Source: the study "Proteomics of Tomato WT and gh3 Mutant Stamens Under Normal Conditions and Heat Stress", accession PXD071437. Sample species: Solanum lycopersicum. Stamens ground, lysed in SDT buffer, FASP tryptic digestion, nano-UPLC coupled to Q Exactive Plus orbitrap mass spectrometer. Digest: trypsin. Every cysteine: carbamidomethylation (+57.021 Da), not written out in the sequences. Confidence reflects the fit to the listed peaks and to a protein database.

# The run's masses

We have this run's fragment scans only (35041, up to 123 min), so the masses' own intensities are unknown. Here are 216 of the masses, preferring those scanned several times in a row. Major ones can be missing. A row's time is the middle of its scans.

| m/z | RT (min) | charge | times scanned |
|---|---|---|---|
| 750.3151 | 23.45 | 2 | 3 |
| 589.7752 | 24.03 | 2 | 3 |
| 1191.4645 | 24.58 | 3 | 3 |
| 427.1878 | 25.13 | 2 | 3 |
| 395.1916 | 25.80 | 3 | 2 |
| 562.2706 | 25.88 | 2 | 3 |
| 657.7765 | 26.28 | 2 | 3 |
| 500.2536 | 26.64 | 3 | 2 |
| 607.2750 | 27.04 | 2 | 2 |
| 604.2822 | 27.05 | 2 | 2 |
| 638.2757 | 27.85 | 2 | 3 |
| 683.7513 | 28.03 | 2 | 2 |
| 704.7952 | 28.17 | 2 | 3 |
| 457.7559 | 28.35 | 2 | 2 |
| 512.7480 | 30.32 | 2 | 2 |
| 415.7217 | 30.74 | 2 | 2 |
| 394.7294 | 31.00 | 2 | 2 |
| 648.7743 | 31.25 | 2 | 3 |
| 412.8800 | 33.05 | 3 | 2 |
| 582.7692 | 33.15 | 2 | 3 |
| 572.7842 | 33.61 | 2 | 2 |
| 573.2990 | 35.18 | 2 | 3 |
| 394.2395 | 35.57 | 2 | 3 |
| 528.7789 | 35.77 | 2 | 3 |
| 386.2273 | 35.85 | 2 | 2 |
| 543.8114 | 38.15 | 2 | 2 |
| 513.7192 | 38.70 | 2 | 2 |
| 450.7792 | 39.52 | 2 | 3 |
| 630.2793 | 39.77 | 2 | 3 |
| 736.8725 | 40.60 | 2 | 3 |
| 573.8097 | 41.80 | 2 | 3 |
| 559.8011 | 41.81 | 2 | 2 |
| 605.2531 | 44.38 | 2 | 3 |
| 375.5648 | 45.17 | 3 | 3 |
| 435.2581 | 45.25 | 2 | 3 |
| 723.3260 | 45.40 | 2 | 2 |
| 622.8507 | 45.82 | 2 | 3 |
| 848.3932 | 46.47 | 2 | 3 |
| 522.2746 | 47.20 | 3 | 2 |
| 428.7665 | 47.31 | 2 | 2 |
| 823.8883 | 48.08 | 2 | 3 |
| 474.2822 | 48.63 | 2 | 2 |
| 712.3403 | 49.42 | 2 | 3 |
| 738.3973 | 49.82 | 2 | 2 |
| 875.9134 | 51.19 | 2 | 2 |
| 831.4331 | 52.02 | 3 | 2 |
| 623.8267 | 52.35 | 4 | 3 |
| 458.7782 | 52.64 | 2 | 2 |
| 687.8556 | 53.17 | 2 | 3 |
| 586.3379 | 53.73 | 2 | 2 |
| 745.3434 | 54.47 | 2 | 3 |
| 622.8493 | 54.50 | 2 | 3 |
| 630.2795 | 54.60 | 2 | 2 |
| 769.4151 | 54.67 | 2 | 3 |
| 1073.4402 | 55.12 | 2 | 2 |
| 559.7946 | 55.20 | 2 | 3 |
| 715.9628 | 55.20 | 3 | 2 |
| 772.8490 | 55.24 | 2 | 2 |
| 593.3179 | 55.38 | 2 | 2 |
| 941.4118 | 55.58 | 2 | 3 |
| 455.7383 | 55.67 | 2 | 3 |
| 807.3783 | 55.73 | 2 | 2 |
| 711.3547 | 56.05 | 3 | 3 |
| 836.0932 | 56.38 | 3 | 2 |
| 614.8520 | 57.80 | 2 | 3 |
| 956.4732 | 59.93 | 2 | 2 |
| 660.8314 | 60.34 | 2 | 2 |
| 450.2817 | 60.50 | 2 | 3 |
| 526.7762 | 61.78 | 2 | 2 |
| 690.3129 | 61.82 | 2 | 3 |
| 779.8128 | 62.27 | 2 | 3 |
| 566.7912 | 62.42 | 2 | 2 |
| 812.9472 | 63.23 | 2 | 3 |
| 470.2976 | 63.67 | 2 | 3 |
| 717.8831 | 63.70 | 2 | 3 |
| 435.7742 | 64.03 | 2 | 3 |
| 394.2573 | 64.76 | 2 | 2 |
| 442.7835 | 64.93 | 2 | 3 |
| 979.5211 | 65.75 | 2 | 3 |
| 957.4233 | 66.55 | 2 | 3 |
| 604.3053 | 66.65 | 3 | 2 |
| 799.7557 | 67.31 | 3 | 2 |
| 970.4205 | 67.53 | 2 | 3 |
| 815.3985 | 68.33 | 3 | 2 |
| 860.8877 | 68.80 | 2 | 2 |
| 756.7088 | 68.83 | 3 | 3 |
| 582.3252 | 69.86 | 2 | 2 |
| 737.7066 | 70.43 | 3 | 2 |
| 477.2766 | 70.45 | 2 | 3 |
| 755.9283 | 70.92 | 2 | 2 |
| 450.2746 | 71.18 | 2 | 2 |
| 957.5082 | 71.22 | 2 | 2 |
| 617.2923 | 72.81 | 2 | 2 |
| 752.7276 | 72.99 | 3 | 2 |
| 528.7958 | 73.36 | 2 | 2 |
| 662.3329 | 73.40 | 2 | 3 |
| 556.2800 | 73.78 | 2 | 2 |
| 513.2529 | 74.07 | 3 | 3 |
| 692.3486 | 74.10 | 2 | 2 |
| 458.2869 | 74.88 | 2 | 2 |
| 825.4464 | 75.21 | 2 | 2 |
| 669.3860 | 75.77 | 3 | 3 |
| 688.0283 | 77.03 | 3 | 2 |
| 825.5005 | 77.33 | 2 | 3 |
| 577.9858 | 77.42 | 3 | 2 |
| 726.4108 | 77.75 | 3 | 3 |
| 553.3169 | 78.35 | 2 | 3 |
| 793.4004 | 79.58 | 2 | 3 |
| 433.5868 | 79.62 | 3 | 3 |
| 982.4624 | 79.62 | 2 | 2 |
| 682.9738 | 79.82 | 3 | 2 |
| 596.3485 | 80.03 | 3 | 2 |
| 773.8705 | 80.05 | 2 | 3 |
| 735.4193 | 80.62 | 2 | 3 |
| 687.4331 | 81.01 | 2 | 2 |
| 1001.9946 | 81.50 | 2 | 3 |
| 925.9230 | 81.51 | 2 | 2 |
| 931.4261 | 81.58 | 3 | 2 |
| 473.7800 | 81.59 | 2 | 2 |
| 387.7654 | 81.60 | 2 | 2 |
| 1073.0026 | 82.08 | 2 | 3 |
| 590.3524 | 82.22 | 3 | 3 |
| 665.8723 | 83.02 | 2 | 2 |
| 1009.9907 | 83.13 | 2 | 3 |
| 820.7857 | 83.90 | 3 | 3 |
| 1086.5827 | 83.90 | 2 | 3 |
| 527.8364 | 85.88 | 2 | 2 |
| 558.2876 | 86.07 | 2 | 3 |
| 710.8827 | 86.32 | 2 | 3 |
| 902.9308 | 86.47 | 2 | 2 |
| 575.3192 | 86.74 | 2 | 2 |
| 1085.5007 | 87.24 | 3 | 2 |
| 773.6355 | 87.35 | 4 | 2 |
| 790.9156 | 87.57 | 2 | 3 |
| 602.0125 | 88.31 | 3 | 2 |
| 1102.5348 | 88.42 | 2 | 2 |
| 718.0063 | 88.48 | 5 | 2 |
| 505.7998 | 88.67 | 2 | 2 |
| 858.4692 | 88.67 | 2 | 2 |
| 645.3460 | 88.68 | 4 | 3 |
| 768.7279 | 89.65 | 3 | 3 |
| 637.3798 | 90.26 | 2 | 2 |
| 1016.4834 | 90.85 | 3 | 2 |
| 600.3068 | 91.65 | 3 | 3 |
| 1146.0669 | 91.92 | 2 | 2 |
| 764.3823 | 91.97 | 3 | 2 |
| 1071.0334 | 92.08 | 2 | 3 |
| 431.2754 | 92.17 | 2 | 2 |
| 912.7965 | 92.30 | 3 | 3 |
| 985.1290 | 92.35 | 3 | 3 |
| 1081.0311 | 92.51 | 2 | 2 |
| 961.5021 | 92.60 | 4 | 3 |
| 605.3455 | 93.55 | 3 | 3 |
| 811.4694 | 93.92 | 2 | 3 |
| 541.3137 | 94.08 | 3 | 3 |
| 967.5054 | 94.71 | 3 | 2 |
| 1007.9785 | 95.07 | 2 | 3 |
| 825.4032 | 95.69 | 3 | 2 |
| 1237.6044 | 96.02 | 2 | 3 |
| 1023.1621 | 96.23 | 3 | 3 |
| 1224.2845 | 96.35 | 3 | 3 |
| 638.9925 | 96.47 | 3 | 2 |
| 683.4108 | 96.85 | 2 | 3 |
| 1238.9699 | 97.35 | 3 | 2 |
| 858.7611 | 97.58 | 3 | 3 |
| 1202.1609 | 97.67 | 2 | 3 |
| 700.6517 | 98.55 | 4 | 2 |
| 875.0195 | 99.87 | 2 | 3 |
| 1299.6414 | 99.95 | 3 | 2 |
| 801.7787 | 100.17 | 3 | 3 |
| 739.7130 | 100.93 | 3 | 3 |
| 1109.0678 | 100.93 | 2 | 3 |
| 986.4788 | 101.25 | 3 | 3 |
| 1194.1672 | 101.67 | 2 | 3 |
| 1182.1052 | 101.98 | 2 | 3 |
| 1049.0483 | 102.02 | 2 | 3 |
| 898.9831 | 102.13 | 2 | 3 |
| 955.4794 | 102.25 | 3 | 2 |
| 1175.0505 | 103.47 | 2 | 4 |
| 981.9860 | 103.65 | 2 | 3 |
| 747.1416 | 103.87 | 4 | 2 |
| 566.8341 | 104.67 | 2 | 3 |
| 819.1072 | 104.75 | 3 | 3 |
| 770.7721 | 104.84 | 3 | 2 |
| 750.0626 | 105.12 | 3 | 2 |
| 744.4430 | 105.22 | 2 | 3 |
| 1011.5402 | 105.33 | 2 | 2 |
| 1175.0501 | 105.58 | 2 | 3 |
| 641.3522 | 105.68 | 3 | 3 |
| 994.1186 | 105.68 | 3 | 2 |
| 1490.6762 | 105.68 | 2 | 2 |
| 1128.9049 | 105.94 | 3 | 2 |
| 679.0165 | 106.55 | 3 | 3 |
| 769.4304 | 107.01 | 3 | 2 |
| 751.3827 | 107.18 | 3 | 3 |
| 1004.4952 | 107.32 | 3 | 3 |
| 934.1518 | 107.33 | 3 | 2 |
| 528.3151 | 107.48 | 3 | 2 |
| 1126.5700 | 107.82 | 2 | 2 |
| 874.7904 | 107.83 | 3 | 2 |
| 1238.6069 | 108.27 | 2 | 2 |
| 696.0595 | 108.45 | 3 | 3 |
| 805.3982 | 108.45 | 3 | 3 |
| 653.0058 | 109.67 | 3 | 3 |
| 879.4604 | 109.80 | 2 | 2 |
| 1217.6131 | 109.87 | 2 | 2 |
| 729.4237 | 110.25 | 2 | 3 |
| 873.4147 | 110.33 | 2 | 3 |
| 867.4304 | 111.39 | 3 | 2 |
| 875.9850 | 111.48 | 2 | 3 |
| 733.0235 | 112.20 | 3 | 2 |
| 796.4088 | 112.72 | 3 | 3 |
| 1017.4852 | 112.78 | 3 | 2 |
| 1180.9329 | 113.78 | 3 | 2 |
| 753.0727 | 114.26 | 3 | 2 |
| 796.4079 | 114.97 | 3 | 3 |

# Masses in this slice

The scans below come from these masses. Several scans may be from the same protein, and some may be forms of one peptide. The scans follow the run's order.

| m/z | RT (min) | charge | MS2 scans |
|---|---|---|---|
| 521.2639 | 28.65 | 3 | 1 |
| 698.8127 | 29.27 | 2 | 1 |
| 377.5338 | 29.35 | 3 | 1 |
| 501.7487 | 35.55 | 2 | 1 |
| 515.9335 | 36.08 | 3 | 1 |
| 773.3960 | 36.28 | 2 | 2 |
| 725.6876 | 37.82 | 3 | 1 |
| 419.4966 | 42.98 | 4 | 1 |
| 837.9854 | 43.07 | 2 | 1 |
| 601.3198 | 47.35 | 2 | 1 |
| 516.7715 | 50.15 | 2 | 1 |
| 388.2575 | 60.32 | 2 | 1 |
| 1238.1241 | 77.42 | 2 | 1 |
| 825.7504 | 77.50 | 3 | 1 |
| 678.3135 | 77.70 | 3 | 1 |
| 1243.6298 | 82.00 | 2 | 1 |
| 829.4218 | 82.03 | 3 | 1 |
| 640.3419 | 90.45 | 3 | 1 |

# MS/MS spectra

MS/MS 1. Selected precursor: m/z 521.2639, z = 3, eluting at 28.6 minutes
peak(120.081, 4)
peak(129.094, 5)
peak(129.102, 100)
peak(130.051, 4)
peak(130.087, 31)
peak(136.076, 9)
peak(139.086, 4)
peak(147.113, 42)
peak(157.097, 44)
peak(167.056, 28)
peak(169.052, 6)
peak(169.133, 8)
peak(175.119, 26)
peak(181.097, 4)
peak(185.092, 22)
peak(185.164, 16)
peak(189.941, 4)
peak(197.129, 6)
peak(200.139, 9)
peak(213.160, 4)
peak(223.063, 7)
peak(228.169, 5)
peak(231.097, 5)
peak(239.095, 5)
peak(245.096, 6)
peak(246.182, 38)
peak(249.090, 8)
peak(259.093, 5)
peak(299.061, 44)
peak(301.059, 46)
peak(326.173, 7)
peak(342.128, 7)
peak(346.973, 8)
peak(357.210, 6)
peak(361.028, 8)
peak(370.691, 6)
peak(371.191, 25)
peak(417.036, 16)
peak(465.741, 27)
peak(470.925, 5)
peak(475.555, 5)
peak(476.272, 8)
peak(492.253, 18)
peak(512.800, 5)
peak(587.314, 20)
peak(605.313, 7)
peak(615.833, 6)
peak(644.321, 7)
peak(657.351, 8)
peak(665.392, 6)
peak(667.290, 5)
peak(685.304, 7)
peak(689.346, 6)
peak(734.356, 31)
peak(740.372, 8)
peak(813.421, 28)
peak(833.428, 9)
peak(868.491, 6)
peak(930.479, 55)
Fragment annotation: y1-H2O at 129.102, y1-NH3 at 130.087, y1 at 147.113, a2 at 157.097, b2 at 185.092, y2-H2O at 228.169, y2 at 246.182, int PVE at 326.173, y3-H2O at 357.210, y8^2 at 465.741, y4 at 476.272, y13^3 at 492.253, y5 at 605.313, y11^2 at 615.833, y12-CH4SO^2 at 657.351, int PVEETE at 685.304, y12^2 at 689.346, y6 at 734.356, y7 at 833.428, y8 at 930.479
Ranking:
#1 SPM(ox)TAKPVEETEVK (99%)

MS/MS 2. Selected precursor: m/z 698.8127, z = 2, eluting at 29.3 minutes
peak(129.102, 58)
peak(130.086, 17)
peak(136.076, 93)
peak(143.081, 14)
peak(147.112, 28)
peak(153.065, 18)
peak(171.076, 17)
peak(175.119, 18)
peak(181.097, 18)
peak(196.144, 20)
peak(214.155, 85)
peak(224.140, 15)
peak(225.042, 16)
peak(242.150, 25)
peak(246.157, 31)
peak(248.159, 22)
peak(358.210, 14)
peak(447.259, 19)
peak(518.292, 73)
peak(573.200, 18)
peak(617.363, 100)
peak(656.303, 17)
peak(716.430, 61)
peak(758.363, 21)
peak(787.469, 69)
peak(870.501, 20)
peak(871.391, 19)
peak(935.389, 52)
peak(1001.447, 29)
Fragment annotation: none made
Ranking: unidentified
Seems to contain ions of: ESGSTM(ox)AVVAAQTK, charge 2, m/z 698.34; its peaks: y1 at 147.112, y2 at 248.159, y4 at 447.259, y5 at 518.292, y6 at 617.363, y7 at 716.430, y8 at 787.469

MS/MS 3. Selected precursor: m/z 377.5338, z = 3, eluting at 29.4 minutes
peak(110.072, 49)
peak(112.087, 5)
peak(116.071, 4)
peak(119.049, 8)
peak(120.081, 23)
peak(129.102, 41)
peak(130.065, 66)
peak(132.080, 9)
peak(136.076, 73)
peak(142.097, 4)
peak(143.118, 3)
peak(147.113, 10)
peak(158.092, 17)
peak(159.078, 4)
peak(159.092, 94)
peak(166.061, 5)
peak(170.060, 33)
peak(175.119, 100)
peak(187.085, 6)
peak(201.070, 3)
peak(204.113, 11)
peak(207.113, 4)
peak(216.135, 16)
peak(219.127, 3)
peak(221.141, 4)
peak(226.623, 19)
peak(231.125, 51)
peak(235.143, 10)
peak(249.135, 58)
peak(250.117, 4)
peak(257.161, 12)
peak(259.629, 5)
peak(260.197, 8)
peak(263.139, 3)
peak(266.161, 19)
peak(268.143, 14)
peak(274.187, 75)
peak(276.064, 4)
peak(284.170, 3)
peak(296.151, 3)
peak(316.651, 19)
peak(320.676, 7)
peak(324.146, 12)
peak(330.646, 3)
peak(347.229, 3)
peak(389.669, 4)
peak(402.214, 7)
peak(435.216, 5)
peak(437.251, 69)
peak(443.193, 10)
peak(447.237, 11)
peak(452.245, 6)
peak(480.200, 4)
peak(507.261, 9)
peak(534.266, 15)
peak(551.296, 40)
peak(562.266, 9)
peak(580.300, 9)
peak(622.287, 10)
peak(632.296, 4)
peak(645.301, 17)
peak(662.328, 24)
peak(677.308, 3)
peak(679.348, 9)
Fragment annotation: imm. H at 110.072, imm. R-NH3 at 112.087, imm. Y at 136.076, y1-NH3 at 158.092, imm. W at 159.092, y1 at 175.119, y3^2 at 219.127, b3^2 at 226.623, int YV-CO at 235.143, b2-NH3 at 249.135, y2-NH3 at 257.161, int YV at 263.139, b2 at 266.161, y2 at 274.187, int HW-CO at 296.151, int HW at 324.146, b3-NH3 at 435.216, y3 at 437.251, b3 at 452.245, y4-NH3 at 534.266, y4 at 551.296, b4 at 580.300, y5-NH3 at 662.328, b5-NH3 at 677.308, y5 at 679.348
Ranking:
#1 KHWQNYVR (99%)

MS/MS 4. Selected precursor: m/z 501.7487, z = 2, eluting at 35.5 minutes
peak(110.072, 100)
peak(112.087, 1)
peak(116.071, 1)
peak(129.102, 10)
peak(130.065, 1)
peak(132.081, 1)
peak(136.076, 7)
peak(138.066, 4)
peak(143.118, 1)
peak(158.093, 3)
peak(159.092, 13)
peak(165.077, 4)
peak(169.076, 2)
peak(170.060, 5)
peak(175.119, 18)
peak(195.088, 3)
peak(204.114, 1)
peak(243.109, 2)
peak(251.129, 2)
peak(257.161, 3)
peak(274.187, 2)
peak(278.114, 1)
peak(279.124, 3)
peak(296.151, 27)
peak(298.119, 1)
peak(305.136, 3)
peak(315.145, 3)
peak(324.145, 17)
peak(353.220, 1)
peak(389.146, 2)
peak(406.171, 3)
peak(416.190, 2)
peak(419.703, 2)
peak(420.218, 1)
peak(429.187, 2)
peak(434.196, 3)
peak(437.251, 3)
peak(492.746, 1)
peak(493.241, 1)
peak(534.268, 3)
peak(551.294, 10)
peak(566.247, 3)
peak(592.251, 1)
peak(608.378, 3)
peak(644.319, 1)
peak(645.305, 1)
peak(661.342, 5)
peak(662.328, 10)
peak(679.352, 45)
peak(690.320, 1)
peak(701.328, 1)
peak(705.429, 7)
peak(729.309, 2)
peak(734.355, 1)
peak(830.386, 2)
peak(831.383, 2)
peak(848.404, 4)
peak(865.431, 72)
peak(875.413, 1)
Against scan 3, the neutral mass is about 128.10 Da lighter. Shared peaks include that scan's y1, y2, y3, y4 and y5. Shifted by that mass: that scan's b3 to 324.145 (b2 here).
Fragment annotation: imm. H at 110.072, imm. R-NH3 at 112.087, imm. Y at 136.076, y1-NH3 at 158.093, imm. W at 159.092, y1 at 175.119, int QN at 243.109, y2-NH3 at 257.161, y2 at 274.187, int NY at 278.114, a2 at 296.151, int WQ at 315.145, b2 at 324.145, int QNY at 406.171, int WQN at 429.187, b3-H2O at 434.196, y3 at 437.251, precursor-H2O^2 at 492.746, y4-NH3 at 534.268, y4 at 551.294, b4 at 566.247, int WQNY at 592.251, y5-NH3 at 662.328, y5 at 679.352, b5 at 729.309, y6-NH3 at 848.404, y6 at 865.431
Ranking:
#1 HWQNYVR (99%)

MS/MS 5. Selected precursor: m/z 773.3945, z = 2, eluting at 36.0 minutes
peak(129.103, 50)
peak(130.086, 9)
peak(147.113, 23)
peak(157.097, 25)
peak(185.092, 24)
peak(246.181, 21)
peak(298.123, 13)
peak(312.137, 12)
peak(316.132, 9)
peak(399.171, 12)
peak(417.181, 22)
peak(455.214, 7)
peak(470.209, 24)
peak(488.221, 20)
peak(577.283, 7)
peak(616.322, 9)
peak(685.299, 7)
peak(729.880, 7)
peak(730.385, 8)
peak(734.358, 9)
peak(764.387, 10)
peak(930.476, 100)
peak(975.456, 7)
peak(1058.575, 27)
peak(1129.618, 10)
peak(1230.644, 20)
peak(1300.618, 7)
Against scan 1, this peptide measures about 16.00 Da lighter. The peaks in common include that scan's b2, y1, y2, y6 and y8.
Fragment annotation: y1-H2O at 129.103, y1-NH3 at 130.086, y1 at 147.113, a2 at 157.097, b2 at 185.092, y2 at 246.181, b3-H2O at 298.123, b3 at 316.132, b4-H2O at 399.171, b4 at 417.181, int PVEE at 455.214, b5-H2O at 470.209, b5 at 488.221, b11-H2O^2 at 577.283, b6 at 616.322, y13^2 at 729.880, y13^2 iso1 at 730.385, y6 at 734.358, precursor-H2O^2 at 764.387, y8 at 930.476, y9 at 1058.575, y10 at 1129.618, y11 at 1230.644, b12 at 1300.618
Ranking:
#1 SPMTAKPVEETEVK (99%)

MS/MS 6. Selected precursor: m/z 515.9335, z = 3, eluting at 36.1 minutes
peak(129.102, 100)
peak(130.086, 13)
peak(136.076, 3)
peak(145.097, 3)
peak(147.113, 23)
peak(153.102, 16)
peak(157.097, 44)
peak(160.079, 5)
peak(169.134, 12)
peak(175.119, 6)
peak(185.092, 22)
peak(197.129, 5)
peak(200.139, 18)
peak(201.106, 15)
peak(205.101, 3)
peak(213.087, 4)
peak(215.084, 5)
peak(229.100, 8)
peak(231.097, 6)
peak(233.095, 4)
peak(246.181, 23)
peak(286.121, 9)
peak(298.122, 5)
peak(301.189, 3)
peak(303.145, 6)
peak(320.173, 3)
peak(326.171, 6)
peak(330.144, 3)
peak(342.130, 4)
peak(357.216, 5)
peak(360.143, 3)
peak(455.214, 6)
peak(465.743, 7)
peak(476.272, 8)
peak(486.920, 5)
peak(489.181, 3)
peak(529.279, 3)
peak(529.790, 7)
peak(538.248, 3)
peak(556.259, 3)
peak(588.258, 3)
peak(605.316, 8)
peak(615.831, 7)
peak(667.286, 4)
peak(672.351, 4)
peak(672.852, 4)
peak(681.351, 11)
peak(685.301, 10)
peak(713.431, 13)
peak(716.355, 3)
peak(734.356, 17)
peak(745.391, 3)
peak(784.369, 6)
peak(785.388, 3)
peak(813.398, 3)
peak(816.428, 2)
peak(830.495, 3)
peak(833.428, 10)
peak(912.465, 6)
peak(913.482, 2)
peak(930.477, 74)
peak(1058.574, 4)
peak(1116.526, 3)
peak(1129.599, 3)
Same neutral mass as scan 5, at another charge and at about the same time. Shared peaks include that scan's b2, y1, y2, y6, y8 and y9.
Fragment annotation: y1-H2O at 129.102, y1-NH3 at 130.086, y1 at 147.113, a2 at 157.097, int PV-CO at 169.134, b2 at 185.092, int PV at 197.129, int AK at 200.139, int PM-CO at 201.106, int MT-CO at 205.101, int ET-H2O at 213.087, int MT-H2O at 215.084, int PM at 229.100, int ET at 231.097, int MT at 233.095, y2 at 246.181, b3-H2O at 298.122, int TAK at 301.189, int PVE at 326.171, int EET-H2O at 342.130, y3-H2O at 357.216, int EET at 360.143, int PVEE at 455.214, y8^2 at 465.743, y4 at 476.272, y13^3 at 486.920, int EETE at 489.181, int PMTAK at 529.279, y9^2 at 529.790, int PVEET at 556.259, y5 at 605.316, y11^2 at 615.831, y12-H2O^2 at 672.351, y12-H2O^2 iso1 at 672.852, y12^2 at 681.351, int PVEETE at 685.301, y6 at 734.356, y7 at 833.428, y8-H2O at 912.465, y8 at 930.477, y9 at 1058.574
Ranking:
#1 SPMTAKPVEETEVK (99%)

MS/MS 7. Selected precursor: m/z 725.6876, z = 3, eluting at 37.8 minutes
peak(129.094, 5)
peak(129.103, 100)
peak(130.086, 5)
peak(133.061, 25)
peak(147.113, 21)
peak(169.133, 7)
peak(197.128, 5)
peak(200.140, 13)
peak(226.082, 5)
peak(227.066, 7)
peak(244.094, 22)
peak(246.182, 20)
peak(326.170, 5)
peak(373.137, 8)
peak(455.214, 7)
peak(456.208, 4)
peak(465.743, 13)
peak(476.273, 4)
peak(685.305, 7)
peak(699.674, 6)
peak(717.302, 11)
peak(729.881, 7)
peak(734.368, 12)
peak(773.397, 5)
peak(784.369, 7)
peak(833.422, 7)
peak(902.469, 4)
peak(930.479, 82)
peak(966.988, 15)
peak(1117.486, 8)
Against scan 6, this peptide measures about 629.26 Da heavier. Shared peaks include that scan's y1, y2, y4, y7, y8 and y8^2.
Fragment annotation: y1-H2O at 129.103, y1-NH3 at 130.086, y1 at 147.113, int PV-CO at 169.133, int PV at 197.128, int AK at 200.140, b2-H2O at 226.082, b2-NH3 at 227.066, b2 at 244.094, y2 at 246.182, int PVE at 326.170, b3 at 373.137, int PVEE at 455.214, y8^2 at 465.743, y4 at 476.273, int PVEETE at 685.305, b6 at 717.302, y13^2 at 729.881, y14^2 at 773.397, y7 at 833.422, y8 at 930.479, b10 at 1117.486
Ranking:
#1 DQEEKSPMTAKPVEETEVK (99%)

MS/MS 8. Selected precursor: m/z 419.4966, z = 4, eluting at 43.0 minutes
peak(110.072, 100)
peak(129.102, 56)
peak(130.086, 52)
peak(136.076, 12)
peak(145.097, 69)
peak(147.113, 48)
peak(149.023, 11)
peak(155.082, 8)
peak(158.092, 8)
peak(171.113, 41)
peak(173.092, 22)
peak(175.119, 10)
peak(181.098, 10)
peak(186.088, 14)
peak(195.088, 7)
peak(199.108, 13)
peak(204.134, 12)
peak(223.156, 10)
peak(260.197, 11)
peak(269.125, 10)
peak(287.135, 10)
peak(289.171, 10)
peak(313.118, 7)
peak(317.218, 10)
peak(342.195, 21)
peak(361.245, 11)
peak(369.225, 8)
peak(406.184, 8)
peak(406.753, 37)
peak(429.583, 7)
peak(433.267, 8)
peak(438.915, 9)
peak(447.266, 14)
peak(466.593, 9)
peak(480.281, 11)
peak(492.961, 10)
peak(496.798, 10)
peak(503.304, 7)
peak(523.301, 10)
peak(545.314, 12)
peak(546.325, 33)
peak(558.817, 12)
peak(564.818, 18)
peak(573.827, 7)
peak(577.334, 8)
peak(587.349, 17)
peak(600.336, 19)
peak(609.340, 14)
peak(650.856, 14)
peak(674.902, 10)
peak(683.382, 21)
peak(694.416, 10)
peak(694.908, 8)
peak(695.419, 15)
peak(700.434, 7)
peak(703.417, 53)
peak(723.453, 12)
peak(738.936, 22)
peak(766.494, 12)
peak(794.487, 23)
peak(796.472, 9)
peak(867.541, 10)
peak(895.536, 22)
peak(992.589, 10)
Fragment annotation: imm. H at 110.072, y1-H2O at 129.102, y1-NH3 at 130.086, int TA-CO at 145.097, y1 at 147.113, int TA-H2O at 155.082, int GQ-CO at 158.092, a2 at 171.113, int TA at 173.092, b2-H2O at 181.098, int GQ at 186.088, int HG at 195.088, b2 at 199.108, y2 at 260.197, int GQT-H2O at 269.125, int GQT at 287.135, b7^2 at 342.195, y3 at 361.245, b13^3 at 438.915, b9^2 at 447.266, y14^3 at 492.961, b10^2 at 496.798, y5 at 546.325, y12^2 at 674.902, b7 at 683.382, y13-H2O^2 at 694.416, y13-NH3^2 at 694.908, y13^2 at 703.417, y14^2 at 738.936, y8 at 895.536, b10 at 992.589
Ranking:
#1 PTAGSLRPIVHGQTLK (99%)

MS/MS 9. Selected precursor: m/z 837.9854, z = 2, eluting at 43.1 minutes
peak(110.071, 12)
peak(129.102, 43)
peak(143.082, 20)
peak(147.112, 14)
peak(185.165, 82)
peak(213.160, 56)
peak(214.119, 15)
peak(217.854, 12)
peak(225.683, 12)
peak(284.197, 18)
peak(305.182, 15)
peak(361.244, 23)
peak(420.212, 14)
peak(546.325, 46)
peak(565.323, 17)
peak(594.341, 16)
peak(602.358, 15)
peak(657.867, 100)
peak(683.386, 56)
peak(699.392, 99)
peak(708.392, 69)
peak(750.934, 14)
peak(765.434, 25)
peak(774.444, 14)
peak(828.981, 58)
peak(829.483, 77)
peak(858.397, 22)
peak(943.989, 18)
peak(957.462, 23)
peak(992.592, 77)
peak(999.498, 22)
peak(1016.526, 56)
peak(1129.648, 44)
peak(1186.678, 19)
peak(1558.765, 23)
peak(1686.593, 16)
Same neutral mass as scan 8, at another charge and at about the same time. Recurring here: that scan's b7, b10, y1, y3 and y5.
Fragment annotation: imm. H at 110.071, y1-H2O at 129.102, y1 at 147.112, int IV-CO at 185.165, int IV at 213.160, y3 at 361.244, y5 at 546.325, b11^2 at 565.323, b13^2 at 657.867, b7 at 683.386, b14-H2O^2 at 699.392, b14^2 at 708.392, y7-NH3 at 765.434, precursor-H2O^2 at 828.981, precursor-NH3^2 at 829.483, b10 at 992.592, b11 at 1129.648, b12 at 1186.678
Ranking:
#1 PTAGSLRPIVHGQTLK (90%)

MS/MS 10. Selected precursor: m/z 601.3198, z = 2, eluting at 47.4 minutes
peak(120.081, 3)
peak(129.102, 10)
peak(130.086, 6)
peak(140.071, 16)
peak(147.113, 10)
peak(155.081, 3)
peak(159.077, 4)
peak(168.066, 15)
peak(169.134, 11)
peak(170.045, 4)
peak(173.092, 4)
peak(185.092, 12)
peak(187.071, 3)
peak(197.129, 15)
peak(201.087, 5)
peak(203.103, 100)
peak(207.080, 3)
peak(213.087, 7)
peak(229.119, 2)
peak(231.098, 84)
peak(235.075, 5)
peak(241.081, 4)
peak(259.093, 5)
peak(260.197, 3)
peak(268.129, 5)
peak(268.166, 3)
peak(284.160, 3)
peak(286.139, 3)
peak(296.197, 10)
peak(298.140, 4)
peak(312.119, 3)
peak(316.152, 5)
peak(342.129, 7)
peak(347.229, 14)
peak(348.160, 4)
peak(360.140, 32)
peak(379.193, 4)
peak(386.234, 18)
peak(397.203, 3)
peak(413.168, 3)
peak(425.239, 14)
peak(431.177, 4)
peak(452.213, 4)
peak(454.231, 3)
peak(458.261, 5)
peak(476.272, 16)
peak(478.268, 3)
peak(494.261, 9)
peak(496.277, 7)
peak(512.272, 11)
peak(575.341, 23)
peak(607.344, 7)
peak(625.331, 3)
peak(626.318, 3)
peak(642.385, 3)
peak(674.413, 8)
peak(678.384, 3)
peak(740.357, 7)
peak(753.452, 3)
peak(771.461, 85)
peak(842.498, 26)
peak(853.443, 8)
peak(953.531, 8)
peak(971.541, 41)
Fragment annotation: y1-H2O at 129.102, y1-NH3 at 130.086, y1 at 147.113, int PV-CO at 169.134, int EA-CO at 173.092, int PV at 197.129, int EA at 201.087, a2 at 203.103, b2-H2O at 213.087, int VE at 229.119, b2 at 231.098, int EE-H2O at 241.081, int EE at 259.093, y2 at 260.197, int APV at 268.166, int PVV at 296.197, int EAP at 298.140, int VES at 316.152, b3-H2O at 342.129, y3 at 347.229, b3 at 360.140, y7^2 at 386.234, b4-H2O at 413.168, int PVVE at 425.239, b4 at 431.177, y4-H2O at 458.261, y4 at 476.272, int PVVES at 512.272, y5 at 575.341, y6 at 674.413, y7-H2O at 753.452, y7 at 771.461, y8 at 842.498, y9-H2O at 953.531, y9 at 971.541
Ranking:
#1 TEEAPVVESIK (99%)

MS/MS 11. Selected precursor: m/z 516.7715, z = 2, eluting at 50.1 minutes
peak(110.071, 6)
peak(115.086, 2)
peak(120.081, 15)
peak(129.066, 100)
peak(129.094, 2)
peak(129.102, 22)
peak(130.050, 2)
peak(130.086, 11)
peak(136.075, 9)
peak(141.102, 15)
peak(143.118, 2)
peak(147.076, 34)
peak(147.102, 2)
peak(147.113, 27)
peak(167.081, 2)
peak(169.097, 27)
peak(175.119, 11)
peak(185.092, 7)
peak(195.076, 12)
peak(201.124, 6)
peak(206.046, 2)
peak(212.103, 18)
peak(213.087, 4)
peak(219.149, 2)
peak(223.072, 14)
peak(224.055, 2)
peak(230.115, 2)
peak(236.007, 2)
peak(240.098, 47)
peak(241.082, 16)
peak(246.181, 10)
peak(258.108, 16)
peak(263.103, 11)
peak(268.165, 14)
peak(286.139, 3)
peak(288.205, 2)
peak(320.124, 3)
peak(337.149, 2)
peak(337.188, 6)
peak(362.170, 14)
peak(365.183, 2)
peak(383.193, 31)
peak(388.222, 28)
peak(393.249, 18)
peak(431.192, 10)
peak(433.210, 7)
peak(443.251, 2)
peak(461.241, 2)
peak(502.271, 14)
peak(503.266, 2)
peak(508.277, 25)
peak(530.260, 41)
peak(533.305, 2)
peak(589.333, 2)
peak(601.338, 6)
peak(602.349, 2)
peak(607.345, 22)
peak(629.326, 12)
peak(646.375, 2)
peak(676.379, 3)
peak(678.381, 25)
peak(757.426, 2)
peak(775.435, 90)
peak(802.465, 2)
Fragment annotation: imm. F at 120.081, y1-H2O at 129.102, y1-NH3 at 130.086, int PA-CO at 141.102, y1 at 147.113, int PA at 169.097, a2 at 230.115, b2-H2O at 240.098, b2-NH3 at 241.082, y2 at 246.181, b2 at 258.108, int DF at 263.103, int PAV at 268.165, int AVD at 286.139, b3-H2O at 337.149, int VDF at 362.170, int PAVD at 383.193, y7^2 at 388.222, y3 at 393.249, int AVDF at 433.210, int VDFV at 461.241, y4 at 508.277, int PAVDF at 530.260, y5-H2O at 589.333, y5 at 607.345, int PAVDFV at 629.326, y6 at 678.381, y7-H2O at 757.426, y7 at 775.435
Ranking:
#1 EQPAVDFVK (99%)

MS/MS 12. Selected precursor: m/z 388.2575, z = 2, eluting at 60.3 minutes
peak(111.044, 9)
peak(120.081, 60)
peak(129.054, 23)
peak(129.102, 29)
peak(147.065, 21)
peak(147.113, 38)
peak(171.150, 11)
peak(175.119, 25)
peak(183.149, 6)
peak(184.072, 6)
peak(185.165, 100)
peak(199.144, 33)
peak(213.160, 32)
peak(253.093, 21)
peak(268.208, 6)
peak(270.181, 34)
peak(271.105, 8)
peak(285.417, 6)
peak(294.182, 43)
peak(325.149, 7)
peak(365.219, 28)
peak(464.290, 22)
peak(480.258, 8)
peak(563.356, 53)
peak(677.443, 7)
Fragment annotation: imm. F at 120.081, y1-H2O at 129.102, y1 at 147.113, int VV-CO at 171.150, a2 at 185.165, int VV at 199.144, b2 at 213.160, int VVA at 270.181, y2 at 294.182, y3 at 365.219, y4 at 464.290, y5 at 563.356
Ranking:
#1 VIVVAFK (99%)

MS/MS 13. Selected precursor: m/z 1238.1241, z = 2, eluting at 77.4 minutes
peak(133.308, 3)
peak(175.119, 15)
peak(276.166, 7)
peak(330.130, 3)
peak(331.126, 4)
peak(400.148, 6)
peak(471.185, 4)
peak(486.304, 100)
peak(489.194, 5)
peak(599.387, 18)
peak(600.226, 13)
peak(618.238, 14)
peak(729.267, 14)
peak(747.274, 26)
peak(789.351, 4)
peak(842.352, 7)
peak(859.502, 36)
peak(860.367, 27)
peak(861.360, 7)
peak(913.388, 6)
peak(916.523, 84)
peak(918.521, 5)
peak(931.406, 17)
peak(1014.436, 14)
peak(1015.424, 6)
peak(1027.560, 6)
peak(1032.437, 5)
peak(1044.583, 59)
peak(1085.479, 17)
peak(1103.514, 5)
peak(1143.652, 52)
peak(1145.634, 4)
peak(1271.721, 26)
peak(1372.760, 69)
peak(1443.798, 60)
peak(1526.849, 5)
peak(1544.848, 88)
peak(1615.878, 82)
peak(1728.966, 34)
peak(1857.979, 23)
Fragment annotation: y1 at 175.119, y2 at 276.166, int AEE at 330.130, b4 at 331.126, b5-H2O at 400.148, b6-H2O at 471.185, y4 at 486.304, b6 at 489.194, y5 at 599.387, b7-H2O at 600.226, b7 at 618.238, b8-H2O at 729.267, b8 at 747.274, b9-H2O at 842.352, y7 at 859.502, b9 at 860.367, b10-H2O at 913.388, y8 at 916.523, b10 at 931.406, b11-H2O at 1014.436, y9-NH3 at 1027.560, b11 at 1032.437, y9 at 1044.583, b12-H2O at 1085.479, y10 at 1143.652, y11 at 1271.721, y12 at 1372.760, y13 at 1443.798, y14-H2O at 1526.849, y14 at 1544.848, y15 at 1615.878, y16 at 1728.966
Ranking:
#1 AGDSSAEELATATQVQGPYLPITR (99%)

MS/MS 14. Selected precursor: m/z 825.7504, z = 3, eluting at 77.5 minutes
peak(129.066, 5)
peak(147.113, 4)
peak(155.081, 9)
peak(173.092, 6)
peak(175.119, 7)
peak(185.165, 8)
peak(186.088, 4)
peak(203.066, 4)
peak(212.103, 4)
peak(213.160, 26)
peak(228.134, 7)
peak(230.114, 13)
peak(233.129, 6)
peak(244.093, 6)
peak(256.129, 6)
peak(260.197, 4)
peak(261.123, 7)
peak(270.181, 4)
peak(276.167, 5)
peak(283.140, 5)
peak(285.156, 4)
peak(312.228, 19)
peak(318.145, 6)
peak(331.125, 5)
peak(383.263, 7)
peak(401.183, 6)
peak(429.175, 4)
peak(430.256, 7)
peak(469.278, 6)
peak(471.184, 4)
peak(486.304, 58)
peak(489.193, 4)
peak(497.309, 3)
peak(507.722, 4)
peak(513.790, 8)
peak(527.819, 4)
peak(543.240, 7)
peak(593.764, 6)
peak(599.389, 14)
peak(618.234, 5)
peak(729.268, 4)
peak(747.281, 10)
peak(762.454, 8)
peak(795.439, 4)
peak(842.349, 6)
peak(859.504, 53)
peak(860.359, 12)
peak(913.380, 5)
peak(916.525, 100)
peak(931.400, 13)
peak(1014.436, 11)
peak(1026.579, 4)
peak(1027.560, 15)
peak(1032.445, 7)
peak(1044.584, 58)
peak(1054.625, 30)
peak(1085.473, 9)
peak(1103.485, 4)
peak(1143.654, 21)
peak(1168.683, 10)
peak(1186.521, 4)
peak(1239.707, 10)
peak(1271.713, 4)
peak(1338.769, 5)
Same neutral mass as scan 13, at another charge and at about the same time. Recurring here: that scan's y2, y4, y5, y7, y8, y9, y10 and y11.
Fragment annotation: b2 at 129.066, int GP at 155.081, int AT at 173.092, y1 at 175.119, int QG at 186.088, int DS at 203.066, int TQ-H2O at 212.103, int QV at 228.134, int TQ at 230.114, int PY-CO at 233.129, b3 at 244.093, int PY at 261.123, y2 at 276.167, int QGP at 283.140, int VQG at 285.156, int GPY at 318.145, b4 at 331.125, y7^2 at 430.256, y4-NH3 at 469.278, b6-H2O at 471.184, y4 at 486.304, b6 at 489.193, y9-H2O^2 at 513.790, y5 at 599.389, b7 at 618.234, b8-H2O at 729.268, b8 at 747.281, y6 at 762.454, b9-H2O at 842.349, y7 at 859.504, b9 at 860.359, y8 at 916.525, b10 at 931.400, b11-H2O at 1014.436, y9-H2O at 1026.579, y9-NH3 at 1027.560, b11 at 1032.445, y9 at 1044.584, b12-H2O at 1085.473, b12 at 1103.485, y10 at 1143.654, b13-H2O at 1186.521, y11 at 1271.713
Ranking:
#1 AGDSSAEELATATQVQGPYLPITR (99%)
Likely co-fragmented peptide: VLVVANPANTNALILK, charge 2, m/z 825.50; its peaks: y1 at 147.113, b2 at 213.160, y2 at 260.197, b3 at 312.228, y10 at 1054.625, y12 at 1239.707, y13 at 1338.769

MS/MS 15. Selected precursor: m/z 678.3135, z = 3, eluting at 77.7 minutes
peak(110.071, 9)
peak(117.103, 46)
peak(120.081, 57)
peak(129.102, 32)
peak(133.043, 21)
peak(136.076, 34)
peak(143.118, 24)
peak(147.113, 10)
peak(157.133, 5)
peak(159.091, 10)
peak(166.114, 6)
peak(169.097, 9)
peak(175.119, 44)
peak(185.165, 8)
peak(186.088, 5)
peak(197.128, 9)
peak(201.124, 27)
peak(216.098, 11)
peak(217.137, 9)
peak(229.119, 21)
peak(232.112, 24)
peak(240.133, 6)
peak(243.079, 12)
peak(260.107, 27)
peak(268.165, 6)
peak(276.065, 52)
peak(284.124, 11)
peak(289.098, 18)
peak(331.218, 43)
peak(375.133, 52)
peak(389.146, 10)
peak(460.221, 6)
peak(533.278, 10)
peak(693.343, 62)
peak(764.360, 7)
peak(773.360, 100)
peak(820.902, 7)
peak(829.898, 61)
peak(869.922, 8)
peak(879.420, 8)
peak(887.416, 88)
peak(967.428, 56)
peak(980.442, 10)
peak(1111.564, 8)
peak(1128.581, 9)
Fragment annotation: imm. F at 120.081, imm. C(cam) at 133.043, imm. Y at 136.076, y2^2 at 166.114, y1 at 175.119, int LS at 201.124, int DI at 229.119, a2 at 232.112, b2 at 260.107, int CD at 276.065, int CGA at 289.098, y2 at 331.218, b3 at 375.133, int CDI at 389.146, y4 at 533.278, y12^2 at 693.343, y13-H2O^2 at 764.360, y13^2 at 773.360, y14-H2O^2 at 820.902, y14^2 at 829.898, y15^2 at 887.416, y16^2 at 967.428, y8-NH3 at 980.442
Ranking:
#1 VCDICGAFLSVYDSDRR (99%)

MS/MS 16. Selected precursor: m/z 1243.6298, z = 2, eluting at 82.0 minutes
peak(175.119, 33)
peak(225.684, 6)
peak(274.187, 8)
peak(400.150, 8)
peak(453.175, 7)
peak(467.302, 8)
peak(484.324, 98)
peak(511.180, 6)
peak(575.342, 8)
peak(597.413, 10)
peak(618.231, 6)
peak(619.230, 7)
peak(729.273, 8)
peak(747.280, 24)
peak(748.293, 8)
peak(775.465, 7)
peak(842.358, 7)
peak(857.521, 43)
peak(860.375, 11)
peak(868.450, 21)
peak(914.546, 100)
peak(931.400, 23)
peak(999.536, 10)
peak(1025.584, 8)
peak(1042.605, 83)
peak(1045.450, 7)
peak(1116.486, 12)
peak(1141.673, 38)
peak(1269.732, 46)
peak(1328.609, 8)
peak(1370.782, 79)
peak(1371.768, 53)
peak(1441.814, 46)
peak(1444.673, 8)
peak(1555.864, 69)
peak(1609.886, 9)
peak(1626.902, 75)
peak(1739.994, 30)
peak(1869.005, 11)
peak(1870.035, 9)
Fragment annotation: y1 at 175.119, y2 at 274.187, b5-H2O at 400.150, y4-NH3 at 467.302, y4 at 484.324, y5 at 597.413, b7 at 618.231, b8-H2O at 729.273, b8 at 747.280, b9-H2O at 842.358, y7 at 857.521, b9 at 860.375, y8 at 914.546, b10 at 931.400, y18^2 at 999.536, y9-NH3 at 1025.584, y9 at 1042.605, b11 at 1045.450, b12 at 1116.486, y10 at 1141.673, y11 at 1269.732, y12 at 1370.782, y13 at 1441.814, b15 at 1444.673, y14 at 1555.864, y15-NH3 at 1609.886, y15 at 1626.902, y16 at 1739.994, y17 at 1869.005
Ranking:
#1 AGDSSAEELANATQVQGPYLPIVR (99%)

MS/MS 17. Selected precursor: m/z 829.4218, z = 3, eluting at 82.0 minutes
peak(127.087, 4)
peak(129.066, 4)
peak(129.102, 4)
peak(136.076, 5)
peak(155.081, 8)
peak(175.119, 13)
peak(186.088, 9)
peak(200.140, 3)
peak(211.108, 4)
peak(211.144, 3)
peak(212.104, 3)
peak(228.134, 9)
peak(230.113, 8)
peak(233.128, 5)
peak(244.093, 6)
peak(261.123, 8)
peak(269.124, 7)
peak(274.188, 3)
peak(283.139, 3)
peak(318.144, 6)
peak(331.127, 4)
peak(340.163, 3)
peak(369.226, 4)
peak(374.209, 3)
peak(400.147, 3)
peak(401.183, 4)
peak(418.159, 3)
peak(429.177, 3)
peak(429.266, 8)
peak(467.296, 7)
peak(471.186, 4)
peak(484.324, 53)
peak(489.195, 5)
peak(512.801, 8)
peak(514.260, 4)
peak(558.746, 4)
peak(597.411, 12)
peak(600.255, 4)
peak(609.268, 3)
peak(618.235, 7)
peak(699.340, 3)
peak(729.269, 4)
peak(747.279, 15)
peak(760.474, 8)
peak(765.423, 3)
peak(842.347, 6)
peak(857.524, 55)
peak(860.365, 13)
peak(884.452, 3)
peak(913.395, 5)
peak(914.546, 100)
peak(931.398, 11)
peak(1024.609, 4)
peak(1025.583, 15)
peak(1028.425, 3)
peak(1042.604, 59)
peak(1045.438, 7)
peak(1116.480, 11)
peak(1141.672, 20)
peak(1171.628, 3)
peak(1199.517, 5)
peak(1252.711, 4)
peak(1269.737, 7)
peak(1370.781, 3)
Same neutral mass as scan 16, in a different charge state and at about the same time. Recurring here: scan 16's y4, y5, y7, y8, y9, y10, y11 and y12.
Fragment annotation: int GP-CO at 127.087, b2 at 129.066, imm. Y at 136.076, int GP at 155.081, y1 at 175.119, int AN at 186.088, int QV-CO at 200.140, int LP at 211.144, int TQ-H2O at 212.104, int QV at 228.134, int TQ at 230.113, int PY-CO at 233.128, b3 at 244.093, int PY at 261.123, y2 at 274.188, int QGP at 283.139, int GPY at 318.144, b4 at 331.127, int PYL at 374.209, b5-H2O at 400.147, b5 at 418.159, y7^2 at 429.266, y4-NH3 at 467.296, b6-H2O at 471.186, y4 at 484.324, b6 at 489.195, y5 at 597.411, b7 at 618.235, b8-H2O at 729.269, b8 at 747.279, y6 at 760.474, b9-H2O at 842.347, y7 at 857.524, b9 at 860.365, b10-H2O at 913.395, y8 at 914.546, b10 at 931.398, y9-NH3 at 1025.583, b11-NH3 at 1028.425, y9 at 1042.604, b11 at 1045.438, b12 at 1116.480, y10 at 1141.672, b13-H2O at 1199.517, y11-NH3 at 1252.711, y11 at 1269.737, y12 at 1370.781
Ranking:
#1 AGDSSAEELANATQVQGPYLPIVR (99%)

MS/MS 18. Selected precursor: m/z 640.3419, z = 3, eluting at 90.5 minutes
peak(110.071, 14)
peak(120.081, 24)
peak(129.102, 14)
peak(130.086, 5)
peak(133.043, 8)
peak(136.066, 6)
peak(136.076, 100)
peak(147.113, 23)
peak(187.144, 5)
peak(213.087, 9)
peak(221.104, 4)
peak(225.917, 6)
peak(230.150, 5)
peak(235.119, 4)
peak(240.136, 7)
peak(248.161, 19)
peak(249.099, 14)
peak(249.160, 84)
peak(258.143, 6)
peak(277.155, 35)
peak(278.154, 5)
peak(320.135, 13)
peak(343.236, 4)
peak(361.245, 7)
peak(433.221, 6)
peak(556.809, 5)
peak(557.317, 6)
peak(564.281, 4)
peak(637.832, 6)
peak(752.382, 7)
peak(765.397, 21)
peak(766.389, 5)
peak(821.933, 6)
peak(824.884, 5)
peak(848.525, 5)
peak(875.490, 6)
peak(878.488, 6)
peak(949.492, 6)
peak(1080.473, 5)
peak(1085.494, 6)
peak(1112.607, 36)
Fragment annotation: imm. H at 110.071, imm. F at 120.081, y1-H2O at 129.102, y1-NH3 at 130.086, imm. C(cam) at 133.043, imm. Y at 136.076, y1 at 147.113, y2-H2O at 230.150, int PH at 235.119, int LSG-H2O at 240.136, y2 at 248.161, a2 at 249.160, int LSG at 258.143, b2 at 277.155, y3-H2O at 343.236, y3 at 361.245, y9^2 at 556.809, y13^2 at 765.397, y14^2 at 821.933, y9 at 1112.607
Ranking:
#1 LYLSGLCPHELFQLTK (90%)

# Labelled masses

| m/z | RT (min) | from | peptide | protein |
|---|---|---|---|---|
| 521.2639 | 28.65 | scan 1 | SPM(ox)TAKPVEETEVK | Cytochrome c oxidase subunit 6b-1 (A0A3Q7G500) |
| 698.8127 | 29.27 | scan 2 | unknown | - |
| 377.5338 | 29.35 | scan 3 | KHWQNYVR | 60S ribosomal protein L13 (A0A3Q7IM99) |
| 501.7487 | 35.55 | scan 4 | HWQNYVR | 60S ribosomal protein L13 (A0A3Q7IM99) |
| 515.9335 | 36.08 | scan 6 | SPMTAKPVEETEVK | Cytochrome c oxidase subunit 6b-1 (A0A3Q7G500) |
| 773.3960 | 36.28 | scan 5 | SPMTAKPVEETEVK | Cytochrome c oxidase subunit 6b-1 (A0A3Q7G500) |
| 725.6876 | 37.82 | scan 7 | DQEEKSPMTAKPVEETEVK | Cytochrome c oxidase subunit 6b-1 (A0A3Q7G500) |
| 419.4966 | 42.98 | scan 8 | PTAGSLRPIVHGQTLK | 60S ribosomal protein L13 (A0A3Q7IM99) |
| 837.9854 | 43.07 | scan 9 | PTAGSLRPIVHGQTLK | 60S ribosomal protein L13 (A0A3Q7IM99) |
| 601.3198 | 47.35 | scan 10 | TEEAPVVESIK | Cytochrome c oxidase subunit 6b-1 (A0A3Q7G500) |
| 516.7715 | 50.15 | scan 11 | EQPAVDFVK | 60S ribosomal protein L13 (A0A3Q7IM99) |
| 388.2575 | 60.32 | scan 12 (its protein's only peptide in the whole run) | VIVVAFK | Uncharacterized protein (A0A3Q7FTJ4) (rests on one peptide) |
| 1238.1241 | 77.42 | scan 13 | AGDSSAEELATATQVQGPYLPITR | 60S ribosomal protein L13 (A0A3Q7IM99) |
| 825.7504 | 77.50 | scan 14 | AGDSSAEELATATQVQGPYLPITR | 60S ribosomal protein L13 (A0A3Q7IM99) |
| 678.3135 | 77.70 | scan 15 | VCDICGAFLSVYDSDRR | RNA-binding protein Luc7-like 2 (A0A3Q7GLL9) |
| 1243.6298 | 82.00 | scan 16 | AGDSSAEELANATQVQGPYLPIVR | a variant or close relative of 60S ribosomal protein L13 (A0A3Q7IM99) |
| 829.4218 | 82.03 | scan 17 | AGDSSAEELANATQVQGPYLPIVR | a variant or close relative of 60S ribosomal protein L13 (A0A3Q7IM99) |
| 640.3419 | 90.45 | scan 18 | LYLSGLCPHELFQLTK | RNA-binding protein Luc7-like 2 (A0A3Q7GLL9) |

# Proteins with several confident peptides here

- Scans 1, 5, 6, 7 and 10: 3 peptides of Cytochrome c oxidase subunit 6b-1 (A0A3Q7G500). These scans cover residues 17-35 and 49-59 of its 207 residues.
- Scans 3, 4, 8, 9, 11, 13, 14, 16 and 17: 6 peptides of 60S ribosomal protein L13 (LOC101264241, A0A3Q7IM99) or of its close relatives.
- Scans 15 and 18: 2 peptides of RNA-binding protein Luc7-like 2 (LOC101247022, A0A3Q7GLL9). These scans cover residues 35-50 and 271-287 of its 400 residues.